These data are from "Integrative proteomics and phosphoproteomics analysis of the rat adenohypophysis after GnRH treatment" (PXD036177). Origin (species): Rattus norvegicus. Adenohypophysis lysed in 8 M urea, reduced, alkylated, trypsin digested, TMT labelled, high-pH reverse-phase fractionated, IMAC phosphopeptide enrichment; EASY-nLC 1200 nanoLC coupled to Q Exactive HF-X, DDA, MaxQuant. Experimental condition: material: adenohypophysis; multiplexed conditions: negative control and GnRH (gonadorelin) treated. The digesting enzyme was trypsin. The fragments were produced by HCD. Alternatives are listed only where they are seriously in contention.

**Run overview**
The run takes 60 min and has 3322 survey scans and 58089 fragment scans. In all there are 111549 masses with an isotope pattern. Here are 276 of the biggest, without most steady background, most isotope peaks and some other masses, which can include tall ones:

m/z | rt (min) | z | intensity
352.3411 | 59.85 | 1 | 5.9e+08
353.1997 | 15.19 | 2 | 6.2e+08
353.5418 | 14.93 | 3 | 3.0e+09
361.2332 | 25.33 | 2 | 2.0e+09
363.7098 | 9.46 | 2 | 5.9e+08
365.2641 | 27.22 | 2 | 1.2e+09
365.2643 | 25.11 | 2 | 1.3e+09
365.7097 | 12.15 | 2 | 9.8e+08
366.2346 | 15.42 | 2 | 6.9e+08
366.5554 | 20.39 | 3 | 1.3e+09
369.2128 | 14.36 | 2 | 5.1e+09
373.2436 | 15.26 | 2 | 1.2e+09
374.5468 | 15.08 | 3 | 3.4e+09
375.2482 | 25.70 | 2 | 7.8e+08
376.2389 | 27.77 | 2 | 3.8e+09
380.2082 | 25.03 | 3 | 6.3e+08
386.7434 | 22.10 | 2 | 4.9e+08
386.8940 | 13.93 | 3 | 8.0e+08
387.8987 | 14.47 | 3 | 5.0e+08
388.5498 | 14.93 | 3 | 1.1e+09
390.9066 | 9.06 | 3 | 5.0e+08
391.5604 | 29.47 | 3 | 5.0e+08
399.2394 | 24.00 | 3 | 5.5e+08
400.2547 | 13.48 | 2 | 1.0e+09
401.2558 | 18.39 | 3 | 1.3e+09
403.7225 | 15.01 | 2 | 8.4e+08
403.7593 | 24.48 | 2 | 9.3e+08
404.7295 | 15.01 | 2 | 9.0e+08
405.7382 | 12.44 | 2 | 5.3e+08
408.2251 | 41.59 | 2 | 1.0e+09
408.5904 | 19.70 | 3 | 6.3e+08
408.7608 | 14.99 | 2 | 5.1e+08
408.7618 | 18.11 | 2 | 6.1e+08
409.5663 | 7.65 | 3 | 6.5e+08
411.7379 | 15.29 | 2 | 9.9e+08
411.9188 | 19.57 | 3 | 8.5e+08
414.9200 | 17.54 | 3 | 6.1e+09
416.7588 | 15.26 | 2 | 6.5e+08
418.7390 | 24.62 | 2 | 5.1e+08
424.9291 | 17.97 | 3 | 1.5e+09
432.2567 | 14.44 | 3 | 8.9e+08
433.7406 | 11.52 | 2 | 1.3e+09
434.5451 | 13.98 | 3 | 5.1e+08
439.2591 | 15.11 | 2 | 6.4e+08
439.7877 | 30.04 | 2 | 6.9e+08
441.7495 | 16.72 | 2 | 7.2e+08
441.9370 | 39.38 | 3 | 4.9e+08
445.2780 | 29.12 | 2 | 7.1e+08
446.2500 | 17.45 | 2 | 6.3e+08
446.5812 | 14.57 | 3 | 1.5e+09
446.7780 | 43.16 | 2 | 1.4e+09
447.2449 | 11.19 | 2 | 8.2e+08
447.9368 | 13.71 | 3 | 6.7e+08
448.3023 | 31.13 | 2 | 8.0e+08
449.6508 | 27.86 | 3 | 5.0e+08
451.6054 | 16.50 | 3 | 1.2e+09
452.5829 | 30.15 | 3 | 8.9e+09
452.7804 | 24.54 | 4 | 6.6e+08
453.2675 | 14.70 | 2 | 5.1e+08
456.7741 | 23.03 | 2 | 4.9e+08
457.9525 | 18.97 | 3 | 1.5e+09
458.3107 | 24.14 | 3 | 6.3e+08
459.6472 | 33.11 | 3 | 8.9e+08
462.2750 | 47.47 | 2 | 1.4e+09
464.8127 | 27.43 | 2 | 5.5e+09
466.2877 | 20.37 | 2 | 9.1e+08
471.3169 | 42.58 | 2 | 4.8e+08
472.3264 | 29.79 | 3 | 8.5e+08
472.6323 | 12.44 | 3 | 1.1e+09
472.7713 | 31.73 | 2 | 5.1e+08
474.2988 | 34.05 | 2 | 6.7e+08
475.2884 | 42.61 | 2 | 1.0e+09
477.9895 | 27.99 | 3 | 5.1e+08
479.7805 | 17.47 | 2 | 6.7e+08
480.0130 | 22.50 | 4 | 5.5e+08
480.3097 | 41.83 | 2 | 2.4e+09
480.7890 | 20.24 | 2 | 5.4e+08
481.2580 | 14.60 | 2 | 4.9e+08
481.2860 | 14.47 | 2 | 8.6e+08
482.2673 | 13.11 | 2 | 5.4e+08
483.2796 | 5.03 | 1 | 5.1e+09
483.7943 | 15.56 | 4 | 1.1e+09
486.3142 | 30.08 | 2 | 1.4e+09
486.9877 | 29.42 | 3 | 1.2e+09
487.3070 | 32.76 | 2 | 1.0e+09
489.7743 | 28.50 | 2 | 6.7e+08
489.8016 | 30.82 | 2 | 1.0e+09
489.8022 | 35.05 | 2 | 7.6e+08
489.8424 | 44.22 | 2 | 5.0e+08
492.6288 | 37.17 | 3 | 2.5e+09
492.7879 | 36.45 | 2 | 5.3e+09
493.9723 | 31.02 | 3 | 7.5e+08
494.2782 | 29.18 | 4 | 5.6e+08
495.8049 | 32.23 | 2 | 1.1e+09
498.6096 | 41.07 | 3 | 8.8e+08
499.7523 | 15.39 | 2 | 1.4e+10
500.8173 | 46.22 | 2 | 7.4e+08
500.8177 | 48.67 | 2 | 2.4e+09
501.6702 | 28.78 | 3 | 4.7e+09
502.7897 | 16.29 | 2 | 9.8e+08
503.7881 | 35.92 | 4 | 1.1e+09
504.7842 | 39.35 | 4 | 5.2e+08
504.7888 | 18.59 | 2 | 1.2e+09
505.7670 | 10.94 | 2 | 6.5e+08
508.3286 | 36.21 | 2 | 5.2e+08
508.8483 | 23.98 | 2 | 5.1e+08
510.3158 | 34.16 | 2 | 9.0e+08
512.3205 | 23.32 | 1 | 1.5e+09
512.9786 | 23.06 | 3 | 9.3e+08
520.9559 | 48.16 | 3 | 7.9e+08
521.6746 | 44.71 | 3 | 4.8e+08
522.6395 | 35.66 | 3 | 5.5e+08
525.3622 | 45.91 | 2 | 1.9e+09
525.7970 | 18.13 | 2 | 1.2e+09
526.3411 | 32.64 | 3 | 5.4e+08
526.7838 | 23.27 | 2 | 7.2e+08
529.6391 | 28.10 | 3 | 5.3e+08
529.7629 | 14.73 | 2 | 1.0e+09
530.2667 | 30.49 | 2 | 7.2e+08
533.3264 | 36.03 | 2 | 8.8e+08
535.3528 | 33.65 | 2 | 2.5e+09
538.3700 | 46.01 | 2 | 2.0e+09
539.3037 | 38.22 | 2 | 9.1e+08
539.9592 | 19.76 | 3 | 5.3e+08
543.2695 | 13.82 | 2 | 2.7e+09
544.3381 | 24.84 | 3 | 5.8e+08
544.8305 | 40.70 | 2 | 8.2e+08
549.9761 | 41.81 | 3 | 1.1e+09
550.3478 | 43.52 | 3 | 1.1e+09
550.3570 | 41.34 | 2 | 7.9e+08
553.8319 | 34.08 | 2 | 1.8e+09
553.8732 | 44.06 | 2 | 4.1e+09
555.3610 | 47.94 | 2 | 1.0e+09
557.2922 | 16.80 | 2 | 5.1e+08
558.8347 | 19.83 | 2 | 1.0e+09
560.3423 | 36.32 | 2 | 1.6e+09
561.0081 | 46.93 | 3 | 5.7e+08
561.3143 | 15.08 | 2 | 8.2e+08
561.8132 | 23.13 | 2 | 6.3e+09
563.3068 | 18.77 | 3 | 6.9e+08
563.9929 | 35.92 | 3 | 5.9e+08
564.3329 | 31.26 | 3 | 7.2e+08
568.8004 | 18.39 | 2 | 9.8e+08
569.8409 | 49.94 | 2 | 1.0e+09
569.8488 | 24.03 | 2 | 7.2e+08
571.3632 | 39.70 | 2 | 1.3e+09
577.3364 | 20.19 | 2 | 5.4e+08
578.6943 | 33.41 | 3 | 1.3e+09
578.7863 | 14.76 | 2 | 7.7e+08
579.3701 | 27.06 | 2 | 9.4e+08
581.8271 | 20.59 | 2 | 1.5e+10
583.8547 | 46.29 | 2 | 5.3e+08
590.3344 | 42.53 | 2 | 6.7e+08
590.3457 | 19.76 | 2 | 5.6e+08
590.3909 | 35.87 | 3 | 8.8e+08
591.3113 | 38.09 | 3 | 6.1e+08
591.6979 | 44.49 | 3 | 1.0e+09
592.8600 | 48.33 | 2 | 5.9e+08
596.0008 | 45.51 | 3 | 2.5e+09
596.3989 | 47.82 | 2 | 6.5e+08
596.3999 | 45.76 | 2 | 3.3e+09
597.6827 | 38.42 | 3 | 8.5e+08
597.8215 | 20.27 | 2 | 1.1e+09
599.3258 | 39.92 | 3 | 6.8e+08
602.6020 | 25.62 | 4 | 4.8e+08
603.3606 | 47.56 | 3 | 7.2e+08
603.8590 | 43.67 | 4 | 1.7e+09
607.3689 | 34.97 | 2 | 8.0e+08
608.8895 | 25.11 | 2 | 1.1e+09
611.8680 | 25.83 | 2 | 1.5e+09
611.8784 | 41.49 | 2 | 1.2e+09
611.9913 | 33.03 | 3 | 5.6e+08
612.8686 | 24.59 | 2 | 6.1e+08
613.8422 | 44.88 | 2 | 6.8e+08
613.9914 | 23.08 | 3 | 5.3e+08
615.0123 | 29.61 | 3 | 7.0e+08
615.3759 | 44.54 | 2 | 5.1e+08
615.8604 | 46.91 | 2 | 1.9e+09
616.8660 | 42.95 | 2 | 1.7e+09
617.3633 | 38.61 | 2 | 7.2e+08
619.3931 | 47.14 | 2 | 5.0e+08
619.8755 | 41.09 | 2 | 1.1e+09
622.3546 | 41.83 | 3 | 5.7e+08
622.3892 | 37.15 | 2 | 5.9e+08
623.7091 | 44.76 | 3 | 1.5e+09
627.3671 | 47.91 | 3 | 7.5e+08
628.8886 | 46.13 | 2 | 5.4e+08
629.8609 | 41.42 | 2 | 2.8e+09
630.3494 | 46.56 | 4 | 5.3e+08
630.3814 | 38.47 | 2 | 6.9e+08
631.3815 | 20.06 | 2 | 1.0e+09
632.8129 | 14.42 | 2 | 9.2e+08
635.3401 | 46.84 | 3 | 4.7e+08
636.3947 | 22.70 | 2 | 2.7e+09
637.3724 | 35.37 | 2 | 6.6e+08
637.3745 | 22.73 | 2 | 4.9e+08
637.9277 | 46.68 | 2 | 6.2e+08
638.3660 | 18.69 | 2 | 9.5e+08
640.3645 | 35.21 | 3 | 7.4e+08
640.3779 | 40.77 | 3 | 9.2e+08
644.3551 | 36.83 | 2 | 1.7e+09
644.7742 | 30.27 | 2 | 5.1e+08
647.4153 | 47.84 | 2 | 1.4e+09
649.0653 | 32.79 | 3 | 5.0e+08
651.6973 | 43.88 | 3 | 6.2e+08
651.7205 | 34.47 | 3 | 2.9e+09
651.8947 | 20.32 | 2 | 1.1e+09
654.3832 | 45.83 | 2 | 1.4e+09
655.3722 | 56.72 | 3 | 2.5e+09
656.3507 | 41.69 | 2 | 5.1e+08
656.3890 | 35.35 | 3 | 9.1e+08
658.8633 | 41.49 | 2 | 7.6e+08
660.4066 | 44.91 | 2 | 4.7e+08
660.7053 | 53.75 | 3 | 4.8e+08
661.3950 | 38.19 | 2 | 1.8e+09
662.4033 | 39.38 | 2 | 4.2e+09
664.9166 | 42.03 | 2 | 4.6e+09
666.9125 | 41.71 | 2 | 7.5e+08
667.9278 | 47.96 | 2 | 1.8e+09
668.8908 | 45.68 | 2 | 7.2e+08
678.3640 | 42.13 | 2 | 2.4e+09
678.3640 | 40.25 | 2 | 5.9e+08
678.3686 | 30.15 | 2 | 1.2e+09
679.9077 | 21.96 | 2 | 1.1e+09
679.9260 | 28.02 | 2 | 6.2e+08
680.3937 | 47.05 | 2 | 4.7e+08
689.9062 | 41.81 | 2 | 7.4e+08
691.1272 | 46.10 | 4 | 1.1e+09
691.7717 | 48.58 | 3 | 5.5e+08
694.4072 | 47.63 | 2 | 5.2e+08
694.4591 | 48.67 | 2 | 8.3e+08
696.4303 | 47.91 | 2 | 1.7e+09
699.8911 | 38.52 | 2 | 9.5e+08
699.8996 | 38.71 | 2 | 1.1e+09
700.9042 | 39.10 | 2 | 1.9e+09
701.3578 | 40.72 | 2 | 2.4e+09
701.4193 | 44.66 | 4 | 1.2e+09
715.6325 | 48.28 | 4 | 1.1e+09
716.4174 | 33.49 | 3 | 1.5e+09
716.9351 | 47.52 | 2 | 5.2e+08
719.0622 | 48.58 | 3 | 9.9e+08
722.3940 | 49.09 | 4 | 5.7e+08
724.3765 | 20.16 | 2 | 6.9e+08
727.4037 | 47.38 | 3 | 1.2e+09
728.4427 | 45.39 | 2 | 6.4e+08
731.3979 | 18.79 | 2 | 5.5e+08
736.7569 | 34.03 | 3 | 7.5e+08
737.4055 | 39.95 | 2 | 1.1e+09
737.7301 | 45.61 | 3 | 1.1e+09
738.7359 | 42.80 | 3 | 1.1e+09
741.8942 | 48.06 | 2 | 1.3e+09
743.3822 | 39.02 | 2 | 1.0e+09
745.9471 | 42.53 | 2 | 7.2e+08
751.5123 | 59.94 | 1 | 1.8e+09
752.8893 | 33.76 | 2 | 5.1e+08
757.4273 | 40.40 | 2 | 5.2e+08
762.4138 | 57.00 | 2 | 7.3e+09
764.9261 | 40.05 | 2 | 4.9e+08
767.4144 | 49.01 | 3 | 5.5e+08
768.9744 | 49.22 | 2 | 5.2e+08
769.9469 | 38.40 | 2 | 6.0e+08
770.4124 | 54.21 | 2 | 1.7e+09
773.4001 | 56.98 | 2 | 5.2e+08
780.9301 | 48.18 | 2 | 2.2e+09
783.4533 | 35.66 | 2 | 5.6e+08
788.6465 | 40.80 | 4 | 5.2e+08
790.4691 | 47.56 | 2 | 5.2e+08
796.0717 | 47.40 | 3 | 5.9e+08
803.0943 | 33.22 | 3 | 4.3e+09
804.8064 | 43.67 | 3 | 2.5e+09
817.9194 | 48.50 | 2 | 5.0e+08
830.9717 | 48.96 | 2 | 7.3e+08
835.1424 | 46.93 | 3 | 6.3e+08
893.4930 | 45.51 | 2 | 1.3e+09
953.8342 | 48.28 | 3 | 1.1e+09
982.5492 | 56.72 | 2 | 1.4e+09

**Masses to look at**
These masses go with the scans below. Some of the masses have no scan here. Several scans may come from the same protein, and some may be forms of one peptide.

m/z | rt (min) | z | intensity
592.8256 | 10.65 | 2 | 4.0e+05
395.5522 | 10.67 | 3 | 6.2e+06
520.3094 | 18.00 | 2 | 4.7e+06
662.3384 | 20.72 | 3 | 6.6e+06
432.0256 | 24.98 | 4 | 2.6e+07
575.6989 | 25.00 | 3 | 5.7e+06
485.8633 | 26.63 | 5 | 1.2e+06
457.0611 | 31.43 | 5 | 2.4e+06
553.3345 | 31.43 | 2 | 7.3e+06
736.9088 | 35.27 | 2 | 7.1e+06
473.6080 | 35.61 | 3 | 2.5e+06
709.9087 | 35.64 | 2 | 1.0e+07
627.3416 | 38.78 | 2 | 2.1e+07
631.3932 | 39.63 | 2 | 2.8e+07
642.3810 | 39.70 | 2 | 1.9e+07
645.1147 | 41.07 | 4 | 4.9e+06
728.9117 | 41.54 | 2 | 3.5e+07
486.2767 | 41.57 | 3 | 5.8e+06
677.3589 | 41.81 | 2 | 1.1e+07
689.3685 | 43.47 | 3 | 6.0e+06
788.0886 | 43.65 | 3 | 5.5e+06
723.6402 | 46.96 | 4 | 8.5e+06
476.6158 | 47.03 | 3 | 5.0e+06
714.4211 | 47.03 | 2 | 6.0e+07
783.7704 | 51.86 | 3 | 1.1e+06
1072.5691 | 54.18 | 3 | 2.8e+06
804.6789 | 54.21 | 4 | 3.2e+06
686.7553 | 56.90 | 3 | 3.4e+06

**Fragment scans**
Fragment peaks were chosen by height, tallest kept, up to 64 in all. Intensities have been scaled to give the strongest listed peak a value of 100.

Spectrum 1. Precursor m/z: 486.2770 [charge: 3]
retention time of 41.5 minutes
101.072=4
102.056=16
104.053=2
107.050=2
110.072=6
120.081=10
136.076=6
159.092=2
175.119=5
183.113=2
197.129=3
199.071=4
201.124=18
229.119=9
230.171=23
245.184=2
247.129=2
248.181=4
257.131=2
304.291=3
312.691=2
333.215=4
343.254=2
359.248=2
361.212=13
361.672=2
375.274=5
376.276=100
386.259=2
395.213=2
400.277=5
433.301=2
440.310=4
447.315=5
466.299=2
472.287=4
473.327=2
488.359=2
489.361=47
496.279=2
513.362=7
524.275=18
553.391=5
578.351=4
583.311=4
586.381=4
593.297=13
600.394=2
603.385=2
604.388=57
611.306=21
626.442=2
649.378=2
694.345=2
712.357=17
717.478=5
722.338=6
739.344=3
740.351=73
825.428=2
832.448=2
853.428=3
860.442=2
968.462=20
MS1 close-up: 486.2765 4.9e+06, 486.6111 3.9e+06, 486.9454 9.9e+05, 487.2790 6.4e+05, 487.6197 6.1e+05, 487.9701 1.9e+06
Peak identities: y1 +K(tmt) 376.276; y2 +I 489.361; y2 2+ 245.184; y3 +D 604.388; y4 +I 717.478; b1 +(tmt)-M 361.212; b2 +Y 524.275; b3 +S 611.306; b4 +E 740.351; b5 +I 853.428; b6 +D 968.462; y1-NH3 359.248; y3-H2O 586.381; b3-H2O 593.297; b4-H2O 722.338; a1 333.215; a2 496.279; a3 583.311; a4 712.357; int ID-CO 201.124; int ID 229.119; E immonium 102.056; M immonium 104.053; Y immonium 136.076; cleaved tag 230.171
Ranking:
- (tmt)-MYSEIDIK(tmt) - 0.99
From: 116 kDa U5 small nuclear ribonucleoprotein component (Eftud2, F1LM66)

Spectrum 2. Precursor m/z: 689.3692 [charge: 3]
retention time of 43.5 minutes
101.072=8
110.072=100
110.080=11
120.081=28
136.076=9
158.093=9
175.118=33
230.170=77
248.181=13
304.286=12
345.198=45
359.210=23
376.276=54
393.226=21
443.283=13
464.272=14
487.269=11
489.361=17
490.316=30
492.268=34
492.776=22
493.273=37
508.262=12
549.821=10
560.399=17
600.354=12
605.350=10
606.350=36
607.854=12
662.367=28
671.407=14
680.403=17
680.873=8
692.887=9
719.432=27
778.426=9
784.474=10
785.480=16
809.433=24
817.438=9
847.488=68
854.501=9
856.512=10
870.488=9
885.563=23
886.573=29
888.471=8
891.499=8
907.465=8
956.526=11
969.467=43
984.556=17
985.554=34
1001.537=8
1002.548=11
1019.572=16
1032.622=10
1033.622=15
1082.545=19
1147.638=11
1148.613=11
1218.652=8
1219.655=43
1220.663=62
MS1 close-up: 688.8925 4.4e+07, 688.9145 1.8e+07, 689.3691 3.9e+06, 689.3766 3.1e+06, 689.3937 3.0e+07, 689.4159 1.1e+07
Peak identities: y1 +K(tmt) 376.276; y2 +N 490.316; y3 +D 605.350; y4 +G 662.367; y5 +F 809.433; y6 +C(cam) 969.467; y7 +L 1082.545; b3 +(tmt)-AAA 443.283; b4 +Y 606.350; b5 +L 719.432; b6 +Q 847.488; b7 +H 984.556; b7 2+ 492.776; Q immonium 101.072; H immonium 110.072; F immonium 120.081; Y immonium 136.076; cleaved tag 230.170
Ranking:
- (tmt)-AAAYLQHLC(cam)FGDNK(tmt) - 0.99
From: Plakophilin 4 (Pkp4, F1M2K6)

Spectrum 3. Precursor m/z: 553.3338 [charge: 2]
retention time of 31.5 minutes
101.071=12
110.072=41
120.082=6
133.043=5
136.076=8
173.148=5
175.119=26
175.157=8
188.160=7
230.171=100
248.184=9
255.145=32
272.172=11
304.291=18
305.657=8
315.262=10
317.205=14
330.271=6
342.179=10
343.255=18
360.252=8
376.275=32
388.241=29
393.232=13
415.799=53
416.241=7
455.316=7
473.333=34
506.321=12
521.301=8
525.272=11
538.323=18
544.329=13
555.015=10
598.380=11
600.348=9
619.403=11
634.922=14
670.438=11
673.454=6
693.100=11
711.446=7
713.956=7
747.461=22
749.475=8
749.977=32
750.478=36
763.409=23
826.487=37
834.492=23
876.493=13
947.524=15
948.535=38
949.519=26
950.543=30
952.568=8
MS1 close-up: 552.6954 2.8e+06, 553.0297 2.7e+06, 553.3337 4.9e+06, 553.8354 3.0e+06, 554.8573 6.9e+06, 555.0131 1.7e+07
Peak identities: y1 +R 175.119; y2 +P 272.172; y5 +LQS 600.348; y6 +Y 763.409; b1 +(tmt)-L 343.255; b2 +Y 506.321; b3 +L 619.403; b4 +Q 747.461; b5 +S 834.492; y2-NH3 255.145; y3-NH3 342.179; a1 315.262; precursor-H2O 2+ 544.329; Q immonium 101.071; Y immonium 136.076; cleaved tag 230.171
Ranking:
- (tmt)-LYLQSPR - 0.99
From: Plakophilin 4 (Pkp4, F1M2K6)

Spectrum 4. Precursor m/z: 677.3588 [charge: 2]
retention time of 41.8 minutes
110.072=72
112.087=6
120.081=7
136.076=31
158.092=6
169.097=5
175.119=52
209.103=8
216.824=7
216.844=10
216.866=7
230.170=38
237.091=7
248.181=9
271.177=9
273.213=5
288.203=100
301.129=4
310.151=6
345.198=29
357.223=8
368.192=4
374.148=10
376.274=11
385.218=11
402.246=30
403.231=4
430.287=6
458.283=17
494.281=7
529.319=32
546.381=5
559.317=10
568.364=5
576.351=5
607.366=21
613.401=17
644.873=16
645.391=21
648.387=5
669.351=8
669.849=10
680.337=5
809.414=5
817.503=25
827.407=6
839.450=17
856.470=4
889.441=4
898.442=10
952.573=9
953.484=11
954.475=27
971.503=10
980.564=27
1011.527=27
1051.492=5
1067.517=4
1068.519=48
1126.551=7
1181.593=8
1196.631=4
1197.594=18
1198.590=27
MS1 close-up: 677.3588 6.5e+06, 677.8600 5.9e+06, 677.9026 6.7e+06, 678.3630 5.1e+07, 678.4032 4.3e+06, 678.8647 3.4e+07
Peak identities: y2 +AM(ox) 237.091; y3 +H 374.148; b2 +(tmt)-YT 494.281; b3 +L 607.366; b5 +PL 817.503; b6 +Y 980.564; b7 2+ +H 559.317; y3-CH4SO 310.151; a6 952.573; H immonium 110.072; Y immonium 136.076; cleaved tag 230.170
Ranking:
- (tmt)-YTLPLYHAM(ox) - 0.45
From: Aminopeptidase B (Rnpep, O09175), if the peptide is right

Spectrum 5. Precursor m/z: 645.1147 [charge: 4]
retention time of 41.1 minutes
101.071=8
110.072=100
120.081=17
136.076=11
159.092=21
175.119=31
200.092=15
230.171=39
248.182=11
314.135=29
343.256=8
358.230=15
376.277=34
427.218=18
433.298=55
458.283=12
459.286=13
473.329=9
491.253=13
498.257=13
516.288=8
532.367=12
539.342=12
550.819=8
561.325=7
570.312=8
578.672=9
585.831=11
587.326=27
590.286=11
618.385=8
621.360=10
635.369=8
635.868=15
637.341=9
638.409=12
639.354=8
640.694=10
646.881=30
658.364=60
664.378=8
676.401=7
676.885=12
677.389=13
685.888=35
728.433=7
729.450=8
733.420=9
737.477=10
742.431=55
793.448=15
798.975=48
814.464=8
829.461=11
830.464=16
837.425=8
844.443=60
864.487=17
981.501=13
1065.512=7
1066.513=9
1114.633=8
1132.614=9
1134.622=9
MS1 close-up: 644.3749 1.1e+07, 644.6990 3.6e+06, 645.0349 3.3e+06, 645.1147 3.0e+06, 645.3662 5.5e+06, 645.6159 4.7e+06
Peak identities: y1 +R 175.119; y4 +INN 516.288; y5 +A 587.326; y6 +A 658.364; y7 +W 844.443; y8 +H 981.501; y8 2+ 491.253; b1 +(tmt)-Q 358.230; b3 +PD 570.312; b6 2+ +K(tmt)EN 585.831; b7 2+ +V 635.369; b8 2+ +T 685.888; b9 2+ +L 742.431; b10 2+ +L 798.975; b11 3+ +H 578.672; b12 3+ +W 640.694; b13 3+ +A 664.378; b8-H2O 2+ 676.885; b9-H2O 2+ 733.420; Q immonium 101.071; H immonium 110.072; W immonium 159.092; cleaved tag 230.171; b8-H2O 2+ 13C 677.389
Ranking:
- (tmt)-QPDK(tmt)ENVTLLHWAAINNR - 0.99
From: Palmitoyltransferase ZDHHC17 (Zdhhc17, E9PTT0)

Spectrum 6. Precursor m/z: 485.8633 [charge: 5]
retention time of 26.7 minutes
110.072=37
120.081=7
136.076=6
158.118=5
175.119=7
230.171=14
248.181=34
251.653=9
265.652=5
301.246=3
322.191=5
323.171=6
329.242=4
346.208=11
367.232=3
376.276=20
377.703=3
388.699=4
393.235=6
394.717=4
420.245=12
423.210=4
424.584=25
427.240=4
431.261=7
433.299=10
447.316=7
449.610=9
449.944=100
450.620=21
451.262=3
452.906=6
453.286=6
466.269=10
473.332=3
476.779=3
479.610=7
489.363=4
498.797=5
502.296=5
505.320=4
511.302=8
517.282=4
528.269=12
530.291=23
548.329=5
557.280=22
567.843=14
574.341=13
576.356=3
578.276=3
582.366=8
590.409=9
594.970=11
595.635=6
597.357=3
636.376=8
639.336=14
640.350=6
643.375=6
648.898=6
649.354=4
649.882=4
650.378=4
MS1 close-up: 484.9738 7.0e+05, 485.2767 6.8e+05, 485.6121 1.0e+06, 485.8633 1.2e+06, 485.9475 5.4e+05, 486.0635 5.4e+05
Peak identities: y1 +R 175.119; y12 3+ 452.906; y14 3+ +PE 528.269; y15 3+ +S 557.280; b1 +(tmt)-Y 393.235; b2 +H 530.291; b2 2+ 265.652; b3 +L 643.375; b3 2+ 322.191; b13 3+ 594.970; y4-H2O 511.302; a2 502.296; H immonium 110.072; Y immonium 136.076; cleaved tag 230.171
Ranking:
- (tmt)-YHLLSPEDREELAGGTRPR - 0.90
From: Kelch-like protein 7 (Klhl7, Q5XHZ6)

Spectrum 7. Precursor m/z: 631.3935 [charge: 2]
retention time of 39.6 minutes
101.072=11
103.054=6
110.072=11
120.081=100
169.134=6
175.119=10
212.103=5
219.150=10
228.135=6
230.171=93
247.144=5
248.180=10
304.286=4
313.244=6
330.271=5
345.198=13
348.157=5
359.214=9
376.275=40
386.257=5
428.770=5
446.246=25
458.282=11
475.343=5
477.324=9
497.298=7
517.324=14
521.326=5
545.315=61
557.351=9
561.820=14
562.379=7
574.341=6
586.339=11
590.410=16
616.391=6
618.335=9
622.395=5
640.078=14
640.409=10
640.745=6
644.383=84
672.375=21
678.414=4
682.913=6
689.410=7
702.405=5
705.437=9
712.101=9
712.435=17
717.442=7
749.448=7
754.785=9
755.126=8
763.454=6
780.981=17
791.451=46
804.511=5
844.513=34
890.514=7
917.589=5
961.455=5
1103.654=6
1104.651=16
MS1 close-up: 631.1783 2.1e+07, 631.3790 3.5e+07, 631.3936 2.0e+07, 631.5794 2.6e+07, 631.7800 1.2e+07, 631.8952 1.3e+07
Peak identities: y1 +K(tmt) 376.275; y2 +T 477.324; y3 +I 590.410; y4 +D 705.437; y5 +V 804.511; y6 +L 917.589; b1 +(tmt)-D 345.198; b2 +L 458.282; b3 +V 557.351; b4 +D 672.375; cleaved tag 230.171
Ranking:
- (tmt)-DLVDITK(tmt) - 0.99
From: General transcription factor IIF subunit 2 (Gtf2f2, Q01750)
Looks chimeric with: (tmt)-ESVVFVQTDK(tmt)PVYK(tmt)PGQSVK(tmt) [z=5] - b2 446.246; y2 475.343; b3 545.315; y3 562.379; b4 644.383; b5 791.451; y6 844.513

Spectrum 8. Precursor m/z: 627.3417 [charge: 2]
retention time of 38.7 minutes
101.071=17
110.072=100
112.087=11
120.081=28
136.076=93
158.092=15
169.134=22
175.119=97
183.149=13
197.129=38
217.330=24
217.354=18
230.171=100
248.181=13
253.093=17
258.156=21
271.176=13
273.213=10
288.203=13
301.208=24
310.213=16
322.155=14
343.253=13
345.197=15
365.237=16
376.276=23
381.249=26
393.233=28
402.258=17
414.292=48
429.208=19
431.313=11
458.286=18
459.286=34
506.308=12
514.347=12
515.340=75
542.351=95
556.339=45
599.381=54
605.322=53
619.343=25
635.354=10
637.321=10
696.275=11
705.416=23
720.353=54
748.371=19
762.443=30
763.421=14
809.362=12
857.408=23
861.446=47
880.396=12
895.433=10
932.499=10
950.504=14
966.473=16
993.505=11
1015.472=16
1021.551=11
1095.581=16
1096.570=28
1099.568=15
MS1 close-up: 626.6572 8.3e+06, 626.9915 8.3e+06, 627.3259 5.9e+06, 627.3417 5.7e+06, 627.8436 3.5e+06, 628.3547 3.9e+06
Peak identities: y1 +R 175.119; y2 +L 288.203; y4 +FA 506.308; y5 +E 635.354; y7 +PE 861.446; b1 +(tmt)-Y 393.233; b4 +PEE 748.371; b5 +F 895.433; b6 +A 966.473; y1-NH3 158.092; y2-NH3 271.176; a1 365.237; R-NH3 immonium 112.087; F immonium 120.081; Y immonium 136.076; cleaved tag 230.171
Ranking:
- (tmt)-YPEEFALR - 0.99
From: Isoform 4 of 6-phosphofructo-2-kinase/fructose-2,6-bisphosphatase 2 (Pfkfb2, Q9JJH5-4) (or a close relative)
Looks chimeric with: (tmt)-AIQYGTSAHDWMLR [z=3] - b2 414.292; b3 542.351; y4 605.322; b4 705.416; y5 720.353; y6 857.408; y8 1015.472; b8 1021.551

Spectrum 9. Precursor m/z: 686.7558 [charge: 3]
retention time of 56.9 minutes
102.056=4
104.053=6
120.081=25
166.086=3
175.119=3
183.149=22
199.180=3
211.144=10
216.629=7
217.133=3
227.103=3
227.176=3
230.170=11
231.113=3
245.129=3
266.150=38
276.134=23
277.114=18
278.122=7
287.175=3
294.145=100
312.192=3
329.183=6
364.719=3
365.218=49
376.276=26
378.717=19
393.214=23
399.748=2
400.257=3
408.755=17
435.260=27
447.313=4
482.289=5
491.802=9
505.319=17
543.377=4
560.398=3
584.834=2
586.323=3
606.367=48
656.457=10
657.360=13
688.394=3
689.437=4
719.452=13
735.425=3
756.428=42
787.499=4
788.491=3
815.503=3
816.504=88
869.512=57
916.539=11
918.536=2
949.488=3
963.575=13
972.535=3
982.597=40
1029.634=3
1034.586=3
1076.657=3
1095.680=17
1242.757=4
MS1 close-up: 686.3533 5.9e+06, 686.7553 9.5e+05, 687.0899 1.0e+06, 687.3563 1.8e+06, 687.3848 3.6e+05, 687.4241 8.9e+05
Peak identities: y1 +K(tmt) 376.276; y2 +E 505.319; y3 +T 606.367; y4 +I 719.452; y5 +P 816.504; y5 2+ 408.755; y6 +F 963.575; y6 2+ 482.289; y7 +L 1076.657; b3 +(tmt)-PVC(cam) 586.323; b4 +A 657.360; b5 +V 756.428; b6 +L 869.512; b7 +L 982.597; b8 +L 1095.680; b9 +F 1242.757; y5-H2O 2+ 399.748; int PI-CO 183.149; int LL-CO 199.180; int PI 211.144; int FP-CO 217.133; int LL 227.176; int FP 245.129; int PIT 312.192; E immonium 102.056; F immonium 120.081; cleaved tag 230.170
Ranking:
- (tmt)-PVC(cam)AVLLLFPITEK(tmt) - 0.99
From: Ubiquitin carboxyl-terminal hydrolase isozyme L3 (Uchl3, Q91Y78)

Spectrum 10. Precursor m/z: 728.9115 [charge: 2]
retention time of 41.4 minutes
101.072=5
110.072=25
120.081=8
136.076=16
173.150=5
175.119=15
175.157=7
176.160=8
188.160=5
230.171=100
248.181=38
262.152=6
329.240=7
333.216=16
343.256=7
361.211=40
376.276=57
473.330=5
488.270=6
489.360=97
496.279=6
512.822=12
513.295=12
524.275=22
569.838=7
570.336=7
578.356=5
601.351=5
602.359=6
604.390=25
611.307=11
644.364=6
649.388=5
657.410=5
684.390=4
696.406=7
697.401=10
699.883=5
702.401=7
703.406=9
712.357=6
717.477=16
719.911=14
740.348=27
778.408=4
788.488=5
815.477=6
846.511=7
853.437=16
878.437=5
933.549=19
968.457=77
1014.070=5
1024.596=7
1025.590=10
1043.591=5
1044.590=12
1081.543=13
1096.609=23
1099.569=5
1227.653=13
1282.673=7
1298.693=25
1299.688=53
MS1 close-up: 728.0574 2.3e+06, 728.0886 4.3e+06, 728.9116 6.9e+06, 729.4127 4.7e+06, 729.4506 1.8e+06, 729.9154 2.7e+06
The same neutral mass as scan 1, in a different charge state and at about the same time. Recurring here: scan 1's b3, b4, b5, b6, y1, y2, y3 and y4.
Peak identities: y1 +K(tmt) 376.276; y2 +I 489.360; y3 +D 604.390; y4 +I 717.477; y5 +E 846.511; y6 +S 933.549; y7 +Y 1096.609; b1 +(tmt)-M 361.211; b2 +Y 524.275; b3 +S 611.307; b4 +E 740.348; b5 +I 853.437; b6 +D 968.457; b7 +I 1081.543; a1 333.216; a2 496.279; a4 712.357; precursor-H2O 2+ 719.911; Y immonium 136.076; cleaved tag 230.171
Ranking:
- (tmt)-MYSEIDIK(tmt) - 0.99
From: 116 kDa U5 small nuclear ribonucleoprotein component (Eftud2, F1LM66)

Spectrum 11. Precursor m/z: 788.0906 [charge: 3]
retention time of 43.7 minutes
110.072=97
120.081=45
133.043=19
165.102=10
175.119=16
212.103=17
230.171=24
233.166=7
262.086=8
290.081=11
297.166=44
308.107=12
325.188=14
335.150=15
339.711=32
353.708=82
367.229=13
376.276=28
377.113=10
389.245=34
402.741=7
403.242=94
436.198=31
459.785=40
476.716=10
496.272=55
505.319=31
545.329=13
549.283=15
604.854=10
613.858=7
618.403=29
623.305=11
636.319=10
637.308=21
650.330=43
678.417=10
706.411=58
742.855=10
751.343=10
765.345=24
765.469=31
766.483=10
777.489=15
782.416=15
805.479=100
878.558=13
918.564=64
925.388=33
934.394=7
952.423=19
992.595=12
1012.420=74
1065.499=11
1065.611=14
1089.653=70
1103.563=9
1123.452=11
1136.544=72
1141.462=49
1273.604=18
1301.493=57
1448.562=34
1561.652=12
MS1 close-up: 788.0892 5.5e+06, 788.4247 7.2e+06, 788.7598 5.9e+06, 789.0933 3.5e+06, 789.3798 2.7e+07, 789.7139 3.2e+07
Peak identities: y1 +K(tmt) 376.276; y2 +E 505.319; y3 +I 618.403; y4 +F 765.469; y5 +L 878.558; y6 +N 992.595; y7 +P 1089.653; y7 2+ 545.329; y8 2+ +H 613.858; b3 +(tmt)-YQD 636.319; b4 +D 751.343; b6 +NS 952.423; b7 +L 1065.499; b8 +A 1136.544; b9 +H 1273.604; b9 2+ 637.308; b11 2+ +PN 742.855; y8-H2O 2+ 604.854; precursor-NH3 3+ 782.416; int PNL 325.188; H immonium 110.072; F immonium 120.081; cleaved tag 230.171
Ranking:
- (tmt)-YQDDNSLAHPNLFIEK(tmt) - 0.99
From: Serine/Arginine-related protein 53 (Rsrc1, Q5PPJ2)

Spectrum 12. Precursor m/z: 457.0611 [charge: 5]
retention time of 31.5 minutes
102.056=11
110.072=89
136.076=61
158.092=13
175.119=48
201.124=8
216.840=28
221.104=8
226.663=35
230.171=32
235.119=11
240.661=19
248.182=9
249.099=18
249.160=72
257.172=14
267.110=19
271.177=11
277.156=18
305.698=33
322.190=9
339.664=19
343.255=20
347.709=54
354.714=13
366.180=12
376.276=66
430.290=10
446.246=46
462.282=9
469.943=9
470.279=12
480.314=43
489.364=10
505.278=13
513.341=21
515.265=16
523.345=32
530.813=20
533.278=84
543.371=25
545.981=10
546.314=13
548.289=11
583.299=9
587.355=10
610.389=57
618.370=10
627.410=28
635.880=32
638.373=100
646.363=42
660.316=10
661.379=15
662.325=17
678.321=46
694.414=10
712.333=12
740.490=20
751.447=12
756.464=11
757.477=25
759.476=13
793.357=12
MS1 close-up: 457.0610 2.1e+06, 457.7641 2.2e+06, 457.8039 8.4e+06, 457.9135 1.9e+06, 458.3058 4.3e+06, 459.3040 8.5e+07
Peak identities: y1 +K(tmt) 376.276; y2 +H 513.341; y2 2+ 257.172; y3 +P 610.389; y3 2+ 305.698; y6 2+ +AEL 462.282; y7 2+ +H 530.813; y8 2+ +I 587.355; y9 2+ +P 635.880; y10 3+ +H 469.943; y12 3+ +VE 545.981; b2 +(tmt)-TD 446.246; b3 +S 533.278; b4 +L 646.363; b3-H2O 515.265; a3 505.278; a4 618.370; int IHA 322.190; int VEH 366.180; int PIHAE 548.289; E immonium 102.056; H immonium 110.072; cleaved tag 230.171; y10 3+ 13C 470.279; y12 3+ 13C 546.314
Ranking:
- (tmt)-TDSLVEHPIHAELPHK(tmt) - 0.99
From: SR-related CTD-associated factor 11 (Scaf11, A0A8I6GKB6)

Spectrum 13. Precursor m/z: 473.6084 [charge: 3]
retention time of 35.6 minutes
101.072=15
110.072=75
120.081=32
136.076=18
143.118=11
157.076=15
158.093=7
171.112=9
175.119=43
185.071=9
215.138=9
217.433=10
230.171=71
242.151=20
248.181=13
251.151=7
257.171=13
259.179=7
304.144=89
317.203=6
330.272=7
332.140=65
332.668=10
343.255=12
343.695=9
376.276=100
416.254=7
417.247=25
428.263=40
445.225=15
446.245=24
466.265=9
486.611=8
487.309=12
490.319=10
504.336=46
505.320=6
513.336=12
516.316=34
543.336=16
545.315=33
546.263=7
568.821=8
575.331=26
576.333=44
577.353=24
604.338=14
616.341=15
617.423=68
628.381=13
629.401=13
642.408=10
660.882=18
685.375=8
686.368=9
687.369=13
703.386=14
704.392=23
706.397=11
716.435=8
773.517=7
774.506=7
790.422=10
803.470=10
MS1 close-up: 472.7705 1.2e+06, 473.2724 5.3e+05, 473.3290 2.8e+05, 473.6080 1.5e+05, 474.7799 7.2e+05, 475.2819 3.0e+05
Peak identities: y1 +R 175.119; y3 +LE 417.247; y4 +V 516.316; y5 +L 629.401; y6 +S 716.435; y7 +S 803.470; b1 +(tmt)-S 317.203; b2 +E 446.245; b3 +V 545.315; b5 +AS 703.386; b6 +S 790.422; y1-NH3 158.093; b5-H2O 685.375; cleaved tag 230.171
Ranking:
- (tmt)-SEVASSLVLER - 0.99
From: Single-stranded DNA-binding protein, mitochondrial (Ssbp1, P28042)

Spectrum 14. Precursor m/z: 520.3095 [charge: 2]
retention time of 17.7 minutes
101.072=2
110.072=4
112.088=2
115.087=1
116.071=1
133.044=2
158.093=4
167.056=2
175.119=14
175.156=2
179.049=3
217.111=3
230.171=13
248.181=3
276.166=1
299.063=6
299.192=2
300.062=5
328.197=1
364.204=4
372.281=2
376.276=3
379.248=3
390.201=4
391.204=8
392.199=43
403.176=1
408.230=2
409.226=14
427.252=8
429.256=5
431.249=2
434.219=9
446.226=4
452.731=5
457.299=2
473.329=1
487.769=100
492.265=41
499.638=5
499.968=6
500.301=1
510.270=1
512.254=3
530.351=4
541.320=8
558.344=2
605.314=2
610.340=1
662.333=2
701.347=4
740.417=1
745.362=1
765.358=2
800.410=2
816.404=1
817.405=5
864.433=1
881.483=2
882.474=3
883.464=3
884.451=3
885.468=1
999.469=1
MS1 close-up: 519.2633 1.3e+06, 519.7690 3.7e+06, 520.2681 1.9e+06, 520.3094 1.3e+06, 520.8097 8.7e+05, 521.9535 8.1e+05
Peak identities: nothing assigned
Ranking: no confident match

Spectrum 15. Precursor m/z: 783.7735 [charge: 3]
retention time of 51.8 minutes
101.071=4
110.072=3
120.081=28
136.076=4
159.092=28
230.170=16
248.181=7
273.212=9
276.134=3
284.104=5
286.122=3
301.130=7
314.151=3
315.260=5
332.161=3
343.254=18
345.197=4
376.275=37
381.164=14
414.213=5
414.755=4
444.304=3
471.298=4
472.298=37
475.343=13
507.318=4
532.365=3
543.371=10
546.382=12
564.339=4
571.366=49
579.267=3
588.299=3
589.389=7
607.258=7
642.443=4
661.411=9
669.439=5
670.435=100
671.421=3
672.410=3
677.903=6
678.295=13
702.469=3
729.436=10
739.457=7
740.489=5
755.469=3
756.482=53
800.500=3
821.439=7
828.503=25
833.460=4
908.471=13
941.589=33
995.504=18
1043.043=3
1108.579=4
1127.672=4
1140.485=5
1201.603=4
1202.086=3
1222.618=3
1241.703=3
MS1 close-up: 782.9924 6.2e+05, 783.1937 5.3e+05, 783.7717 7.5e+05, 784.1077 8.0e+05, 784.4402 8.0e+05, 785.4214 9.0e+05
Peak identities: y1 +K(tmt) 376.275; y2 +V 475.343; y3 +A 546.382; y4 +D 661.411; y5 +C(cam) 821.439; y6 +S 908.471; y7 +S 995.504; y8 +L 1108.579; b2 +(tmt)-EL 472.298; b3 +V 571.366; b4 +T 672.410; b5 +G 729.436; b6 +V 828.503; b7 +L 941.589; b8 +W 1127.672; b9 +N 1241.703; a2 444.304; a3 543.371; int WN 301.130; int LWN 414.213; W immonium 159.092; cleaved tag 230.170
Ranking:
- (tmt)-ELVTGVLWNLSSC(cam)DAVK(tmt) - 0.90
- (tmt)-LEVTGVLWNLSSC(cam)DAVK(tmt) - 0.05
Two adjacent residues could be the other way round.
From: Plakophilin 4 (Pkp4, F1M2K6)

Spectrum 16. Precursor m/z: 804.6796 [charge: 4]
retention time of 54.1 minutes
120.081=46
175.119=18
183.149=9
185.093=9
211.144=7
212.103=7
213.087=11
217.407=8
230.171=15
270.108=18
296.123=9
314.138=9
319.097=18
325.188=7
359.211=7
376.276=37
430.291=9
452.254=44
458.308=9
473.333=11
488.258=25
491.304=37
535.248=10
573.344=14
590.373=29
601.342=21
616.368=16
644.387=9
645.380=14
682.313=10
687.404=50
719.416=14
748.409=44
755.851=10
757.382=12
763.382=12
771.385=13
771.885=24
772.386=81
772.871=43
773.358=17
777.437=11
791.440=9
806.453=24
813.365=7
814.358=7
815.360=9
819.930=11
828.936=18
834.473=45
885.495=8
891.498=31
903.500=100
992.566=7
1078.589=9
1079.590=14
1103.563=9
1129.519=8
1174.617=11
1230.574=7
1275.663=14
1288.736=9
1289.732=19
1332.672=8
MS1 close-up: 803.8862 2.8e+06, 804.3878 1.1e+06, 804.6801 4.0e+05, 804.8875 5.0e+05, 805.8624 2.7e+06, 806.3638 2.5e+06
Peak identities: y1 +K(tmt) 376.276; y2 +D 491.304; y3 +V 590.373; y4 +E 719.416; y5 +S 806.453; y6 +P 903.500; y6 2+ 452.254; b2 +(tmt)-SI 430.291; b3 +W 616.368; b4 +A 687.404; b5 +F 834.473; b6 +G 891.498; b9 +PDA 1174.617; b10 +T 1275.663; b11 +G 1332.672; y3-NH3 573.344; y6-H2O 885.495; int LP-CO 183.149; int PS 185.093; int LP 211.144; int PN 212.103; int PD 213.087; int GPD 270.108; int PSE-H2O 296.123; int PSE 314.138; int PNI 325.188; F immonium 120.081; cleaved tag 230.171
Ranking:
- (tmt)-SIWAFGPDATGPNILVDDTLPSEVDK(tmt) - 0.99
From: 116 kDa U5 small nuclear ribonucleoprotein component (Eftud2, F1LM66)

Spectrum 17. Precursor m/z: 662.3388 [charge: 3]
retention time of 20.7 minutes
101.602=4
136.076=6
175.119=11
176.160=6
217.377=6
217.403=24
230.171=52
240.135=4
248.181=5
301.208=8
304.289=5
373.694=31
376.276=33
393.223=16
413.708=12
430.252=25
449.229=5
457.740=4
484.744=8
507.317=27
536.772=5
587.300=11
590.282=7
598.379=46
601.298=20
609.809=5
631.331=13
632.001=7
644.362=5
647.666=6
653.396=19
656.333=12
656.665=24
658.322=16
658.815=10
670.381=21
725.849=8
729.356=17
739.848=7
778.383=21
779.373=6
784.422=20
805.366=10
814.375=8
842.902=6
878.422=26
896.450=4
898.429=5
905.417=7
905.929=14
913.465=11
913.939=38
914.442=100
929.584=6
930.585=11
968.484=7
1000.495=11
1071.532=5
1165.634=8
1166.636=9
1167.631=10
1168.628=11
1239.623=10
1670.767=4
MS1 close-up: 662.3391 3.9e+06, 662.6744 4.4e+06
Peak identities: y1 +K(tmt) 376.276; y2 +M 507.317; y3 +Y 670.381; y4 +N 784.422; y5 +E 913.465; y6 +S 1000.495; y7 +A 1071.532; y9 +PA 1239.623; y11 2+ +C(cam)R 778.383; y12 2+ +E 842.902; b1 +(tmt)-A 301.208; b2 +E 430.252; b3 +C(cam) 590.282; b4 2+ +R 373.694; b6 2+ +PA 457.740; b8 2+ +AS 536.772; b9 2+ +E 601.298; b10 2+ +N 658.322; b11 2+ +Y 739.848; b12 2+ +M 805.366; b4-NH3 729.356; b5-NH3 2+ 413.708; b6-H2O 896.450; b6-NH3 2+ 449.229; b7-NH3 968.484; b7-NH3 2+ 484.744; precursor-H2O 3+ 656.333; precursor-NH3 3+ 656.665; int PAA 240.135; Y immonium 136.076; cleaved tag 230.171
Ranking:
- (tmt)-AEC(cam)RPAASENYMK(tmt) - 0.99
From: General transcription factor IIF subunit 2 (Gtf2f2, Q01750)

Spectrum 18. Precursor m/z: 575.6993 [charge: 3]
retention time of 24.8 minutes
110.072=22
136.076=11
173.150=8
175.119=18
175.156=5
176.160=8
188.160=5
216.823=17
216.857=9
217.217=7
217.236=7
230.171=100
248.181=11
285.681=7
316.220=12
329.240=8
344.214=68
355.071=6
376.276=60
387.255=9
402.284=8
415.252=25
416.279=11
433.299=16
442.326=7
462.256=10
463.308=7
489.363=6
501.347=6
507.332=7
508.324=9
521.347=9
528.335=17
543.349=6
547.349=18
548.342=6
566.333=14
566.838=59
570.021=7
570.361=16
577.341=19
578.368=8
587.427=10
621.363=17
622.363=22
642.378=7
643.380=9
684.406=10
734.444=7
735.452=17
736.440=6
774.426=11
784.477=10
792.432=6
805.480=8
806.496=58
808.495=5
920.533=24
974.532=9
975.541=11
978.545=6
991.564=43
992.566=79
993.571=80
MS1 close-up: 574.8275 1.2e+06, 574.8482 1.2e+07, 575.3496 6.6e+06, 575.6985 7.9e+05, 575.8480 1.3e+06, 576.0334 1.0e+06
Peak identities: y1 +K(tmt) 376.276; y2 +G 433.299; y3 +H 570.361; y3 2+ 285.681; y4 +N 684.406; b1 +(tmt)-K(tmt) 587.427; b3 2+ +PF 416.279; b5 2+ +PI 521.347; b6 2+ +N 578.368; precursor-NH3 3+ 570.021; H immonium 110.072; cleaved tag 230.171
Ranking:
- (tmt)-K(tmt)PFPINHGK(tmt) - 0.99
From: Ubiquitin carboxyl-terminal hydrolase isozyme L3 (Uchl3, Q91Y78)

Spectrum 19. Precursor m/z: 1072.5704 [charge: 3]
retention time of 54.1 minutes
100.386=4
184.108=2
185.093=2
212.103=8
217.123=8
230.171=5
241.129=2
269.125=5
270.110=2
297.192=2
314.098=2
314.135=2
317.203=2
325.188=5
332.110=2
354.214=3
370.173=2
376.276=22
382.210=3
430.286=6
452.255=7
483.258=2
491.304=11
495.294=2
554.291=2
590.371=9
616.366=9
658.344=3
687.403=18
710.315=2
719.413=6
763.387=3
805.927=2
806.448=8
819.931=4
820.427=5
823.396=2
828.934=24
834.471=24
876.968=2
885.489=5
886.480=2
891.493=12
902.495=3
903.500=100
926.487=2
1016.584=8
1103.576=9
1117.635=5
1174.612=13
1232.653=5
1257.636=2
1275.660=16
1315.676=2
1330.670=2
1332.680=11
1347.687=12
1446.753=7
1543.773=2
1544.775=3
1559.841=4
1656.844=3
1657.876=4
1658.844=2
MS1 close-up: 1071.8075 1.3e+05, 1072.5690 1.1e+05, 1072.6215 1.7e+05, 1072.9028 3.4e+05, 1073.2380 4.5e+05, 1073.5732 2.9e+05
The same neutral mass as scan 16, at another charge and at about the same time. Recurring here: scan 16's b11, y1, y2, y3, y4, y5, y6 and y6 2+.
Peak identities: y1 +K(tmt) 376.276; y2 +D 491.304; y3 +V 590.371; y4 +E 719.413; y5 +S 806.448; y6 +P 903.500; y6 2+ 452.255; y7 +L 1016.584; y8 +T 1117.635; y9 +D 1232.653; y10 +D 1347.687; y11 +V 1446.753; y12 +L 1559.841; b1 +(tmt)-S 317.203; b2 +I 430.286; b3 +W 616.366; b4 +A 687.403; b5 +F 834.471; b6 +G 891.493; b8 +PD 1103.576; b9 +A 1174.612; b10 +T 1275.660; b11 +G 1332.680; b13 +PN 1543.773; y6-H2O 885.489; y6-NH3 886.480; y10-NH3 1330.670; int PN-CO 184.108; int PS 185.093; int PN 212.103; int GPN 269.125; int GPD 270.110; int DDT-H2O 314.098; int PSE 314.135; int PNI 325.188; int DDT 332.110; int TGPN 370.173; int GPNI 382.210; cleaved tag 230.171; b13 13C 1544.775
Ranking:
- (tmt)-SIWAFGPDATGPNILVDDTLPSEVDK(tmt) - 0.99
From: 116 kDa U5 small nuclear ribonucleoprotein component (Eftud2, F1LM66)

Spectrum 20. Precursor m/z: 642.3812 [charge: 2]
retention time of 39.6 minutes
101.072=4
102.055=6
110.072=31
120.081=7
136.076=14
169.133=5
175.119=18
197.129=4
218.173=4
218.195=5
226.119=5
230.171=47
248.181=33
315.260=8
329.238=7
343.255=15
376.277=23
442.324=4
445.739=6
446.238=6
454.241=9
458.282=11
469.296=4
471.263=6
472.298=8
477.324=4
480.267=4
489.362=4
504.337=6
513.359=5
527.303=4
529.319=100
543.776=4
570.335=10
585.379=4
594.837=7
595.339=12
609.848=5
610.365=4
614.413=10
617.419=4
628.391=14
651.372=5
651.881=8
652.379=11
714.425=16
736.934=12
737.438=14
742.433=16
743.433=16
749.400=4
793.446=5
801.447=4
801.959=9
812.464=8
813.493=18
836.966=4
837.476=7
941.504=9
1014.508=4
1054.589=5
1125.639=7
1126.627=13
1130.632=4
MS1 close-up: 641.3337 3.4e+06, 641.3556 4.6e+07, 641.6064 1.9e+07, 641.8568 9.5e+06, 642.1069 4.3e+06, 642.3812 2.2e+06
Peak identities: y1 +R 175.119; y5 570.335; y7 +LE 812.464; y8 +E 941.504; b1 +(tmt)-L 343.255; b2 +E 472.298; b3 +L 585.379; b4 +E 714.425; b5 +V 813.493; y4-NH3 454.241; a1 315.260; Q immonium 101.072; E immonium 102.055; cleaved tag 230.171
Ranking:
- (tmt)-LELEVPQAR - 0.99
From: Plakophilin 4 (Pkp4, F1M2K6)

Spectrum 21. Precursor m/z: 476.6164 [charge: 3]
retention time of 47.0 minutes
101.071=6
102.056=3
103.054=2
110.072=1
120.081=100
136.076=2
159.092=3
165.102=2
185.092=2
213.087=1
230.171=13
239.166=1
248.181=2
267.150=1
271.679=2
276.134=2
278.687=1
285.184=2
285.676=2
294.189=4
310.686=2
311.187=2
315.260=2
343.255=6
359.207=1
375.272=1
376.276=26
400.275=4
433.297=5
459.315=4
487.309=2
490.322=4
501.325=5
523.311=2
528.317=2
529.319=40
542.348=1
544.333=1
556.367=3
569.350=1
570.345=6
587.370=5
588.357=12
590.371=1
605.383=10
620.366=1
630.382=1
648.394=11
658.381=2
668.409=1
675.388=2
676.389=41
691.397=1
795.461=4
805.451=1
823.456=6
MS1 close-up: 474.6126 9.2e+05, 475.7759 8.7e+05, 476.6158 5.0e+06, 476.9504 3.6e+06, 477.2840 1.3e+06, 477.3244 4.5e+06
Peak identities: y1 +K(tmt) 376.276; y2 2+ +T 239.166; y3 +Q 605.383; b1 +(tmt)-L 343.255; b2 +G 400.275; b3 +E 529.319; b4 +F 676.389; b5 +F 823.456; y2-H2O 459.315; y3-H2O 587.370; y3-NH3 588.357; y3-H2O 2+ 294.189; b4-H2O 658.381; b5-H2O 805.451; a1 315.260; a3 501.325; a4 648.394; a5 795.461; int FQ 276.134; Q immonium 101.071; E immonium 102.056; F immonium 120.081; cleaved tag 230.171
Ranking:
- (tmt)-LGEFFQTK(tmt) - 0.99
From: 116 kDa U5 small nuclear ribonucleoprotein component (Eftud2, F1LM66)

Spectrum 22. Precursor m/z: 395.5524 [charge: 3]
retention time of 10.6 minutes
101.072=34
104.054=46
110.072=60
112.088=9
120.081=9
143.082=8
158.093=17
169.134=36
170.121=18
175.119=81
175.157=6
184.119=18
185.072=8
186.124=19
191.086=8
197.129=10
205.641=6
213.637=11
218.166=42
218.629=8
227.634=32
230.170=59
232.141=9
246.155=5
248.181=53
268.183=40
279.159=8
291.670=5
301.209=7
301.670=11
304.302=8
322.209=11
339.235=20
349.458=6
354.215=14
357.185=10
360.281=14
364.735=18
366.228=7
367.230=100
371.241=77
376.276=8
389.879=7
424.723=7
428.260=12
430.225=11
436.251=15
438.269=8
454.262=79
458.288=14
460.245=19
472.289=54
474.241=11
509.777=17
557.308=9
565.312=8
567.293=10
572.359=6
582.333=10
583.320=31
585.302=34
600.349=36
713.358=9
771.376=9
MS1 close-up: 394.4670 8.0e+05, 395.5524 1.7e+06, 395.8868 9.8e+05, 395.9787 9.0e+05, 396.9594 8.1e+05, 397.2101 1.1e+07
Peak identities: y1 +R 175.119; y3 +PV 371.241; y3 2+ 186.124; y4 +T 472.289; y5 +Q 600.349; b1 +(tmt)-H 367.230; b1 2+ 184.119; b2 +S 454.262; b2 2+ 227.634; b3 +M 585.302; b4 +Q 713.358; b4 2+ 357.185; y1-NH3 158.093; y3-NH3 354.215; y5-H2O 582.333; y5-NH3 583.320; y5-H2O 2+ 291.670; b2-H2O 436.251; b2-H2O 2+ 218.629; b3-H2O 567.293; a1 339.235; a3 557.308; precursor-NH3 3+ 389.879; int PV-CO 169.134; int PV 197.129; Q immonium 101.072; M immonium 104.054; H immonium 110.072; R-NH3 immonium 112.088; cleaved tag 230.170
Ranking:
- (tmt)-HSMQTPVR - 0.99
From: General transcription factor IIIC subunit 4 (Gtf3c4, A0A8I6AGY8)

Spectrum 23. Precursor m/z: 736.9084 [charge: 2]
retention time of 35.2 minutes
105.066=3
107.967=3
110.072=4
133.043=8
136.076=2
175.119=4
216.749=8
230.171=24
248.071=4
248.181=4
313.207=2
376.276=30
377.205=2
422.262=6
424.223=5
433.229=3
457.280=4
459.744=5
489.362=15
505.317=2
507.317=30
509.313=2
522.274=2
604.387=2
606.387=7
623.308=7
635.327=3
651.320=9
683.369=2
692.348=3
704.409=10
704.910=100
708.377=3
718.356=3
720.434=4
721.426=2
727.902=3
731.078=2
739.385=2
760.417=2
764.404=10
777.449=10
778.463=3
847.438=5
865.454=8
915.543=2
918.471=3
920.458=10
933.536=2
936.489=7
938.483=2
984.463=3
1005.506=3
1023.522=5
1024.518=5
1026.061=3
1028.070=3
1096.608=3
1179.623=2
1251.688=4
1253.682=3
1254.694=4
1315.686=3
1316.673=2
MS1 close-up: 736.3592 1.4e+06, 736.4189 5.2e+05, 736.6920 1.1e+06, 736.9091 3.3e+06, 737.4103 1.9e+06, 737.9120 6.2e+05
Compared with scan 1, this peptide measures about 15.99 Da heavier. Recurring here: that scan's y1, y2 and y3. Moved by the same mass: scan 1's b1 to 377.205, b6 to 984.463.
Peak identities: y1 +K(tmt) 376.276; y2 +I 489.362; y3 +D 604.387; y6 +SEI 933.536; y7 +Y 1096.608; b1 +(tmt)-M(ox) 377.205; b6 984.463; y6-H2O 915.543; b4-CH4SO 692.348; b6-CH4SO 920.458; precursor-CH4SO 2+ 704.910; precursor-H2O 2+ 727.902; Y immonium 136.076; cleaved tag 230.171
Ranking:
- (tmt)-M(ox)YSEIDIK(tmt) - 0.90
From: 116 kDa U5 small nuclear ribonucleoprotein component (Eftud2, F1LM66)

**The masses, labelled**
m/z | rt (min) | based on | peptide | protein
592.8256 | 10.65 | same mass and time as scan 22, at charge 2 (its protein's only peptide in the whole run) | (tmt)-HSMQTPVR | Gtf3c4 (rests on one peptide)
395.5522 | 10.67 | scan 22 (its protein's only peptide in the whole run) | (tmt)-HSMQTPVR | Gtf3c4 (rests on one peptide)
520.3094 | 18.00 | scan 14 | unassigned | -
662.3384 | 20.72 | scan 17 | (tmt)-AEC(cam)RPAASENYMK(tmt) | Gtf2f2
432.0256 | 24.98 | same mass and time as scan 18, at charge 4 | (tmt)-K(tmt)PFPINHGK(tmt) | Uchl3
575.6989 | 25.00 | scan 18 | (tmt)-K(tmt)PFPINHGK(tmt) | Uchl3
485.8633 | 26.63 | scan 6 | (tmt)-YHLLSPEDREELAGGTRPR | Klhl7
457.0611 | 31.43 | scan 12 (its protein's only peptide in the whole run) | (tmt)-TDSLVEHPIHAELPHK(tmt) | Scaf11 (rests on one peptide)
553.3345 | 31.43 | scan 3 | (tmt)-LYLQSPR | Pkp4
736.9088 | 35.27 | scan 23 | (tmt)-M(ox)YSEIDIK(tmt) | Eftud2
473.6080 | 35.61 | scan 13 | (tmt)-SEVASSLVLER | Ssbp1
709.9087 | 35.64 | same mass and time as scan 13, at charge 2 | (tmt)-SEVASSLVLER | Ssbp1
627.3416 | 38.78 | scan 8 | (tmt)-YPEEFALR | Pfkfb2 (or a close relative)
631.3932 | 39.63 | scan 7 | (tmt)-DLVDITK(tmt) | Gtf2f2
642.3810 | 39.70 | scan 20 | (tmt)-LELEVPQAR | Pkp4
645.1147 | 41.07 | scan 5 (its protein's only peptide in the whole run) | (tmt)-QPDK(tmt)ENVTLLHWAAINNR | Zdhhc17 (rests on one peptide)
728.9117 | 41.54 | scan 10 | (tmt)-MYSEIDIK(tmt) | Eftud2
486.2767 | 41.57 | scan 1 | (tmt)-MYSEIDIK(tmt) | Eftud2
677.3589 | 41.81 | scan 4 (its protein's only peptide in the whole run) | (tmt)-YTLPLYHAM(ox) (only a guess) | Rnpep, if the peptide is right (rests on one peptide)
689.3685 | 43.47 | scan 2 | (tmt)-AAAYLQHLC(cam)FGDNK(tmt) | Pkp4
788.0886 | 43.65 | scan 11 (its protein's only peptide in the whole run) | (tmt)-YQDDNSLAHPNLFIEK(tmt) | Rsrc1 (rests on one peptide)
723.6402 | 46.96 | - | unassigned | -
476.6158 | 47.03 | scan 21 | (tmt)-LGEFFQTK(tmt) | Eftud2
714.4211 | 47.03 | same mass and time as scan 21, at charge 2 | (tmt)-LGEFFQTK(tmt) | Eftud2
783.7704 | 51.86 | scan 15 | (tmt)-ELVTGVLWNLSSC(cam)DAVK(tmt) | Pkp4
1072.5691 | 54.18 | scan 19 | (tmt)-SIWAFGPDATGPNILVDDTLPSEVDK(tmt) | Eftud2
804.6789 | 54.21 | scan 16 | (tmt)-SIWAFGPDATGPNILVDDTLPSEVDK(tmt) | Eftud2
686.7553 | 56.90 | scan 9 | (tmt)-PVC(cam)AVLLLFPITEK(tmt) | Uchl3

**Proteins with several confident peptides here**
- Scans 1, 10, 16, 19, 21 and 23: 3 peptides of 116 kDa U5 small nuclear ribonucleoprotein component (Eftud2, F1LM66). These scans cover residues 644-651, 711-718 and 728-753 of its 969 residues.
- Scans 2, 3, 15 and 20: 4 peptides of Plakophilin 4 (Pkp4, F1M2K6). These scans cover residues 503-516, 588-604, 708-716 and 1085-1091 of its 1146 residues.
- Scans 7 and 17: 2 peptides of General transcription factor IIF subunit 2 (Gtf2f2, Q01750). These scans cover residues 114-126 and 201-207 of its 249 residues.
- Scans 9 and 18: 2 peptides of Ubiquitin carboxyl-terminal hydrolase isozyme L3 (Uchl3, Q91Y78). These scans cover residues 48-61 and 187-195 of its 230 residues.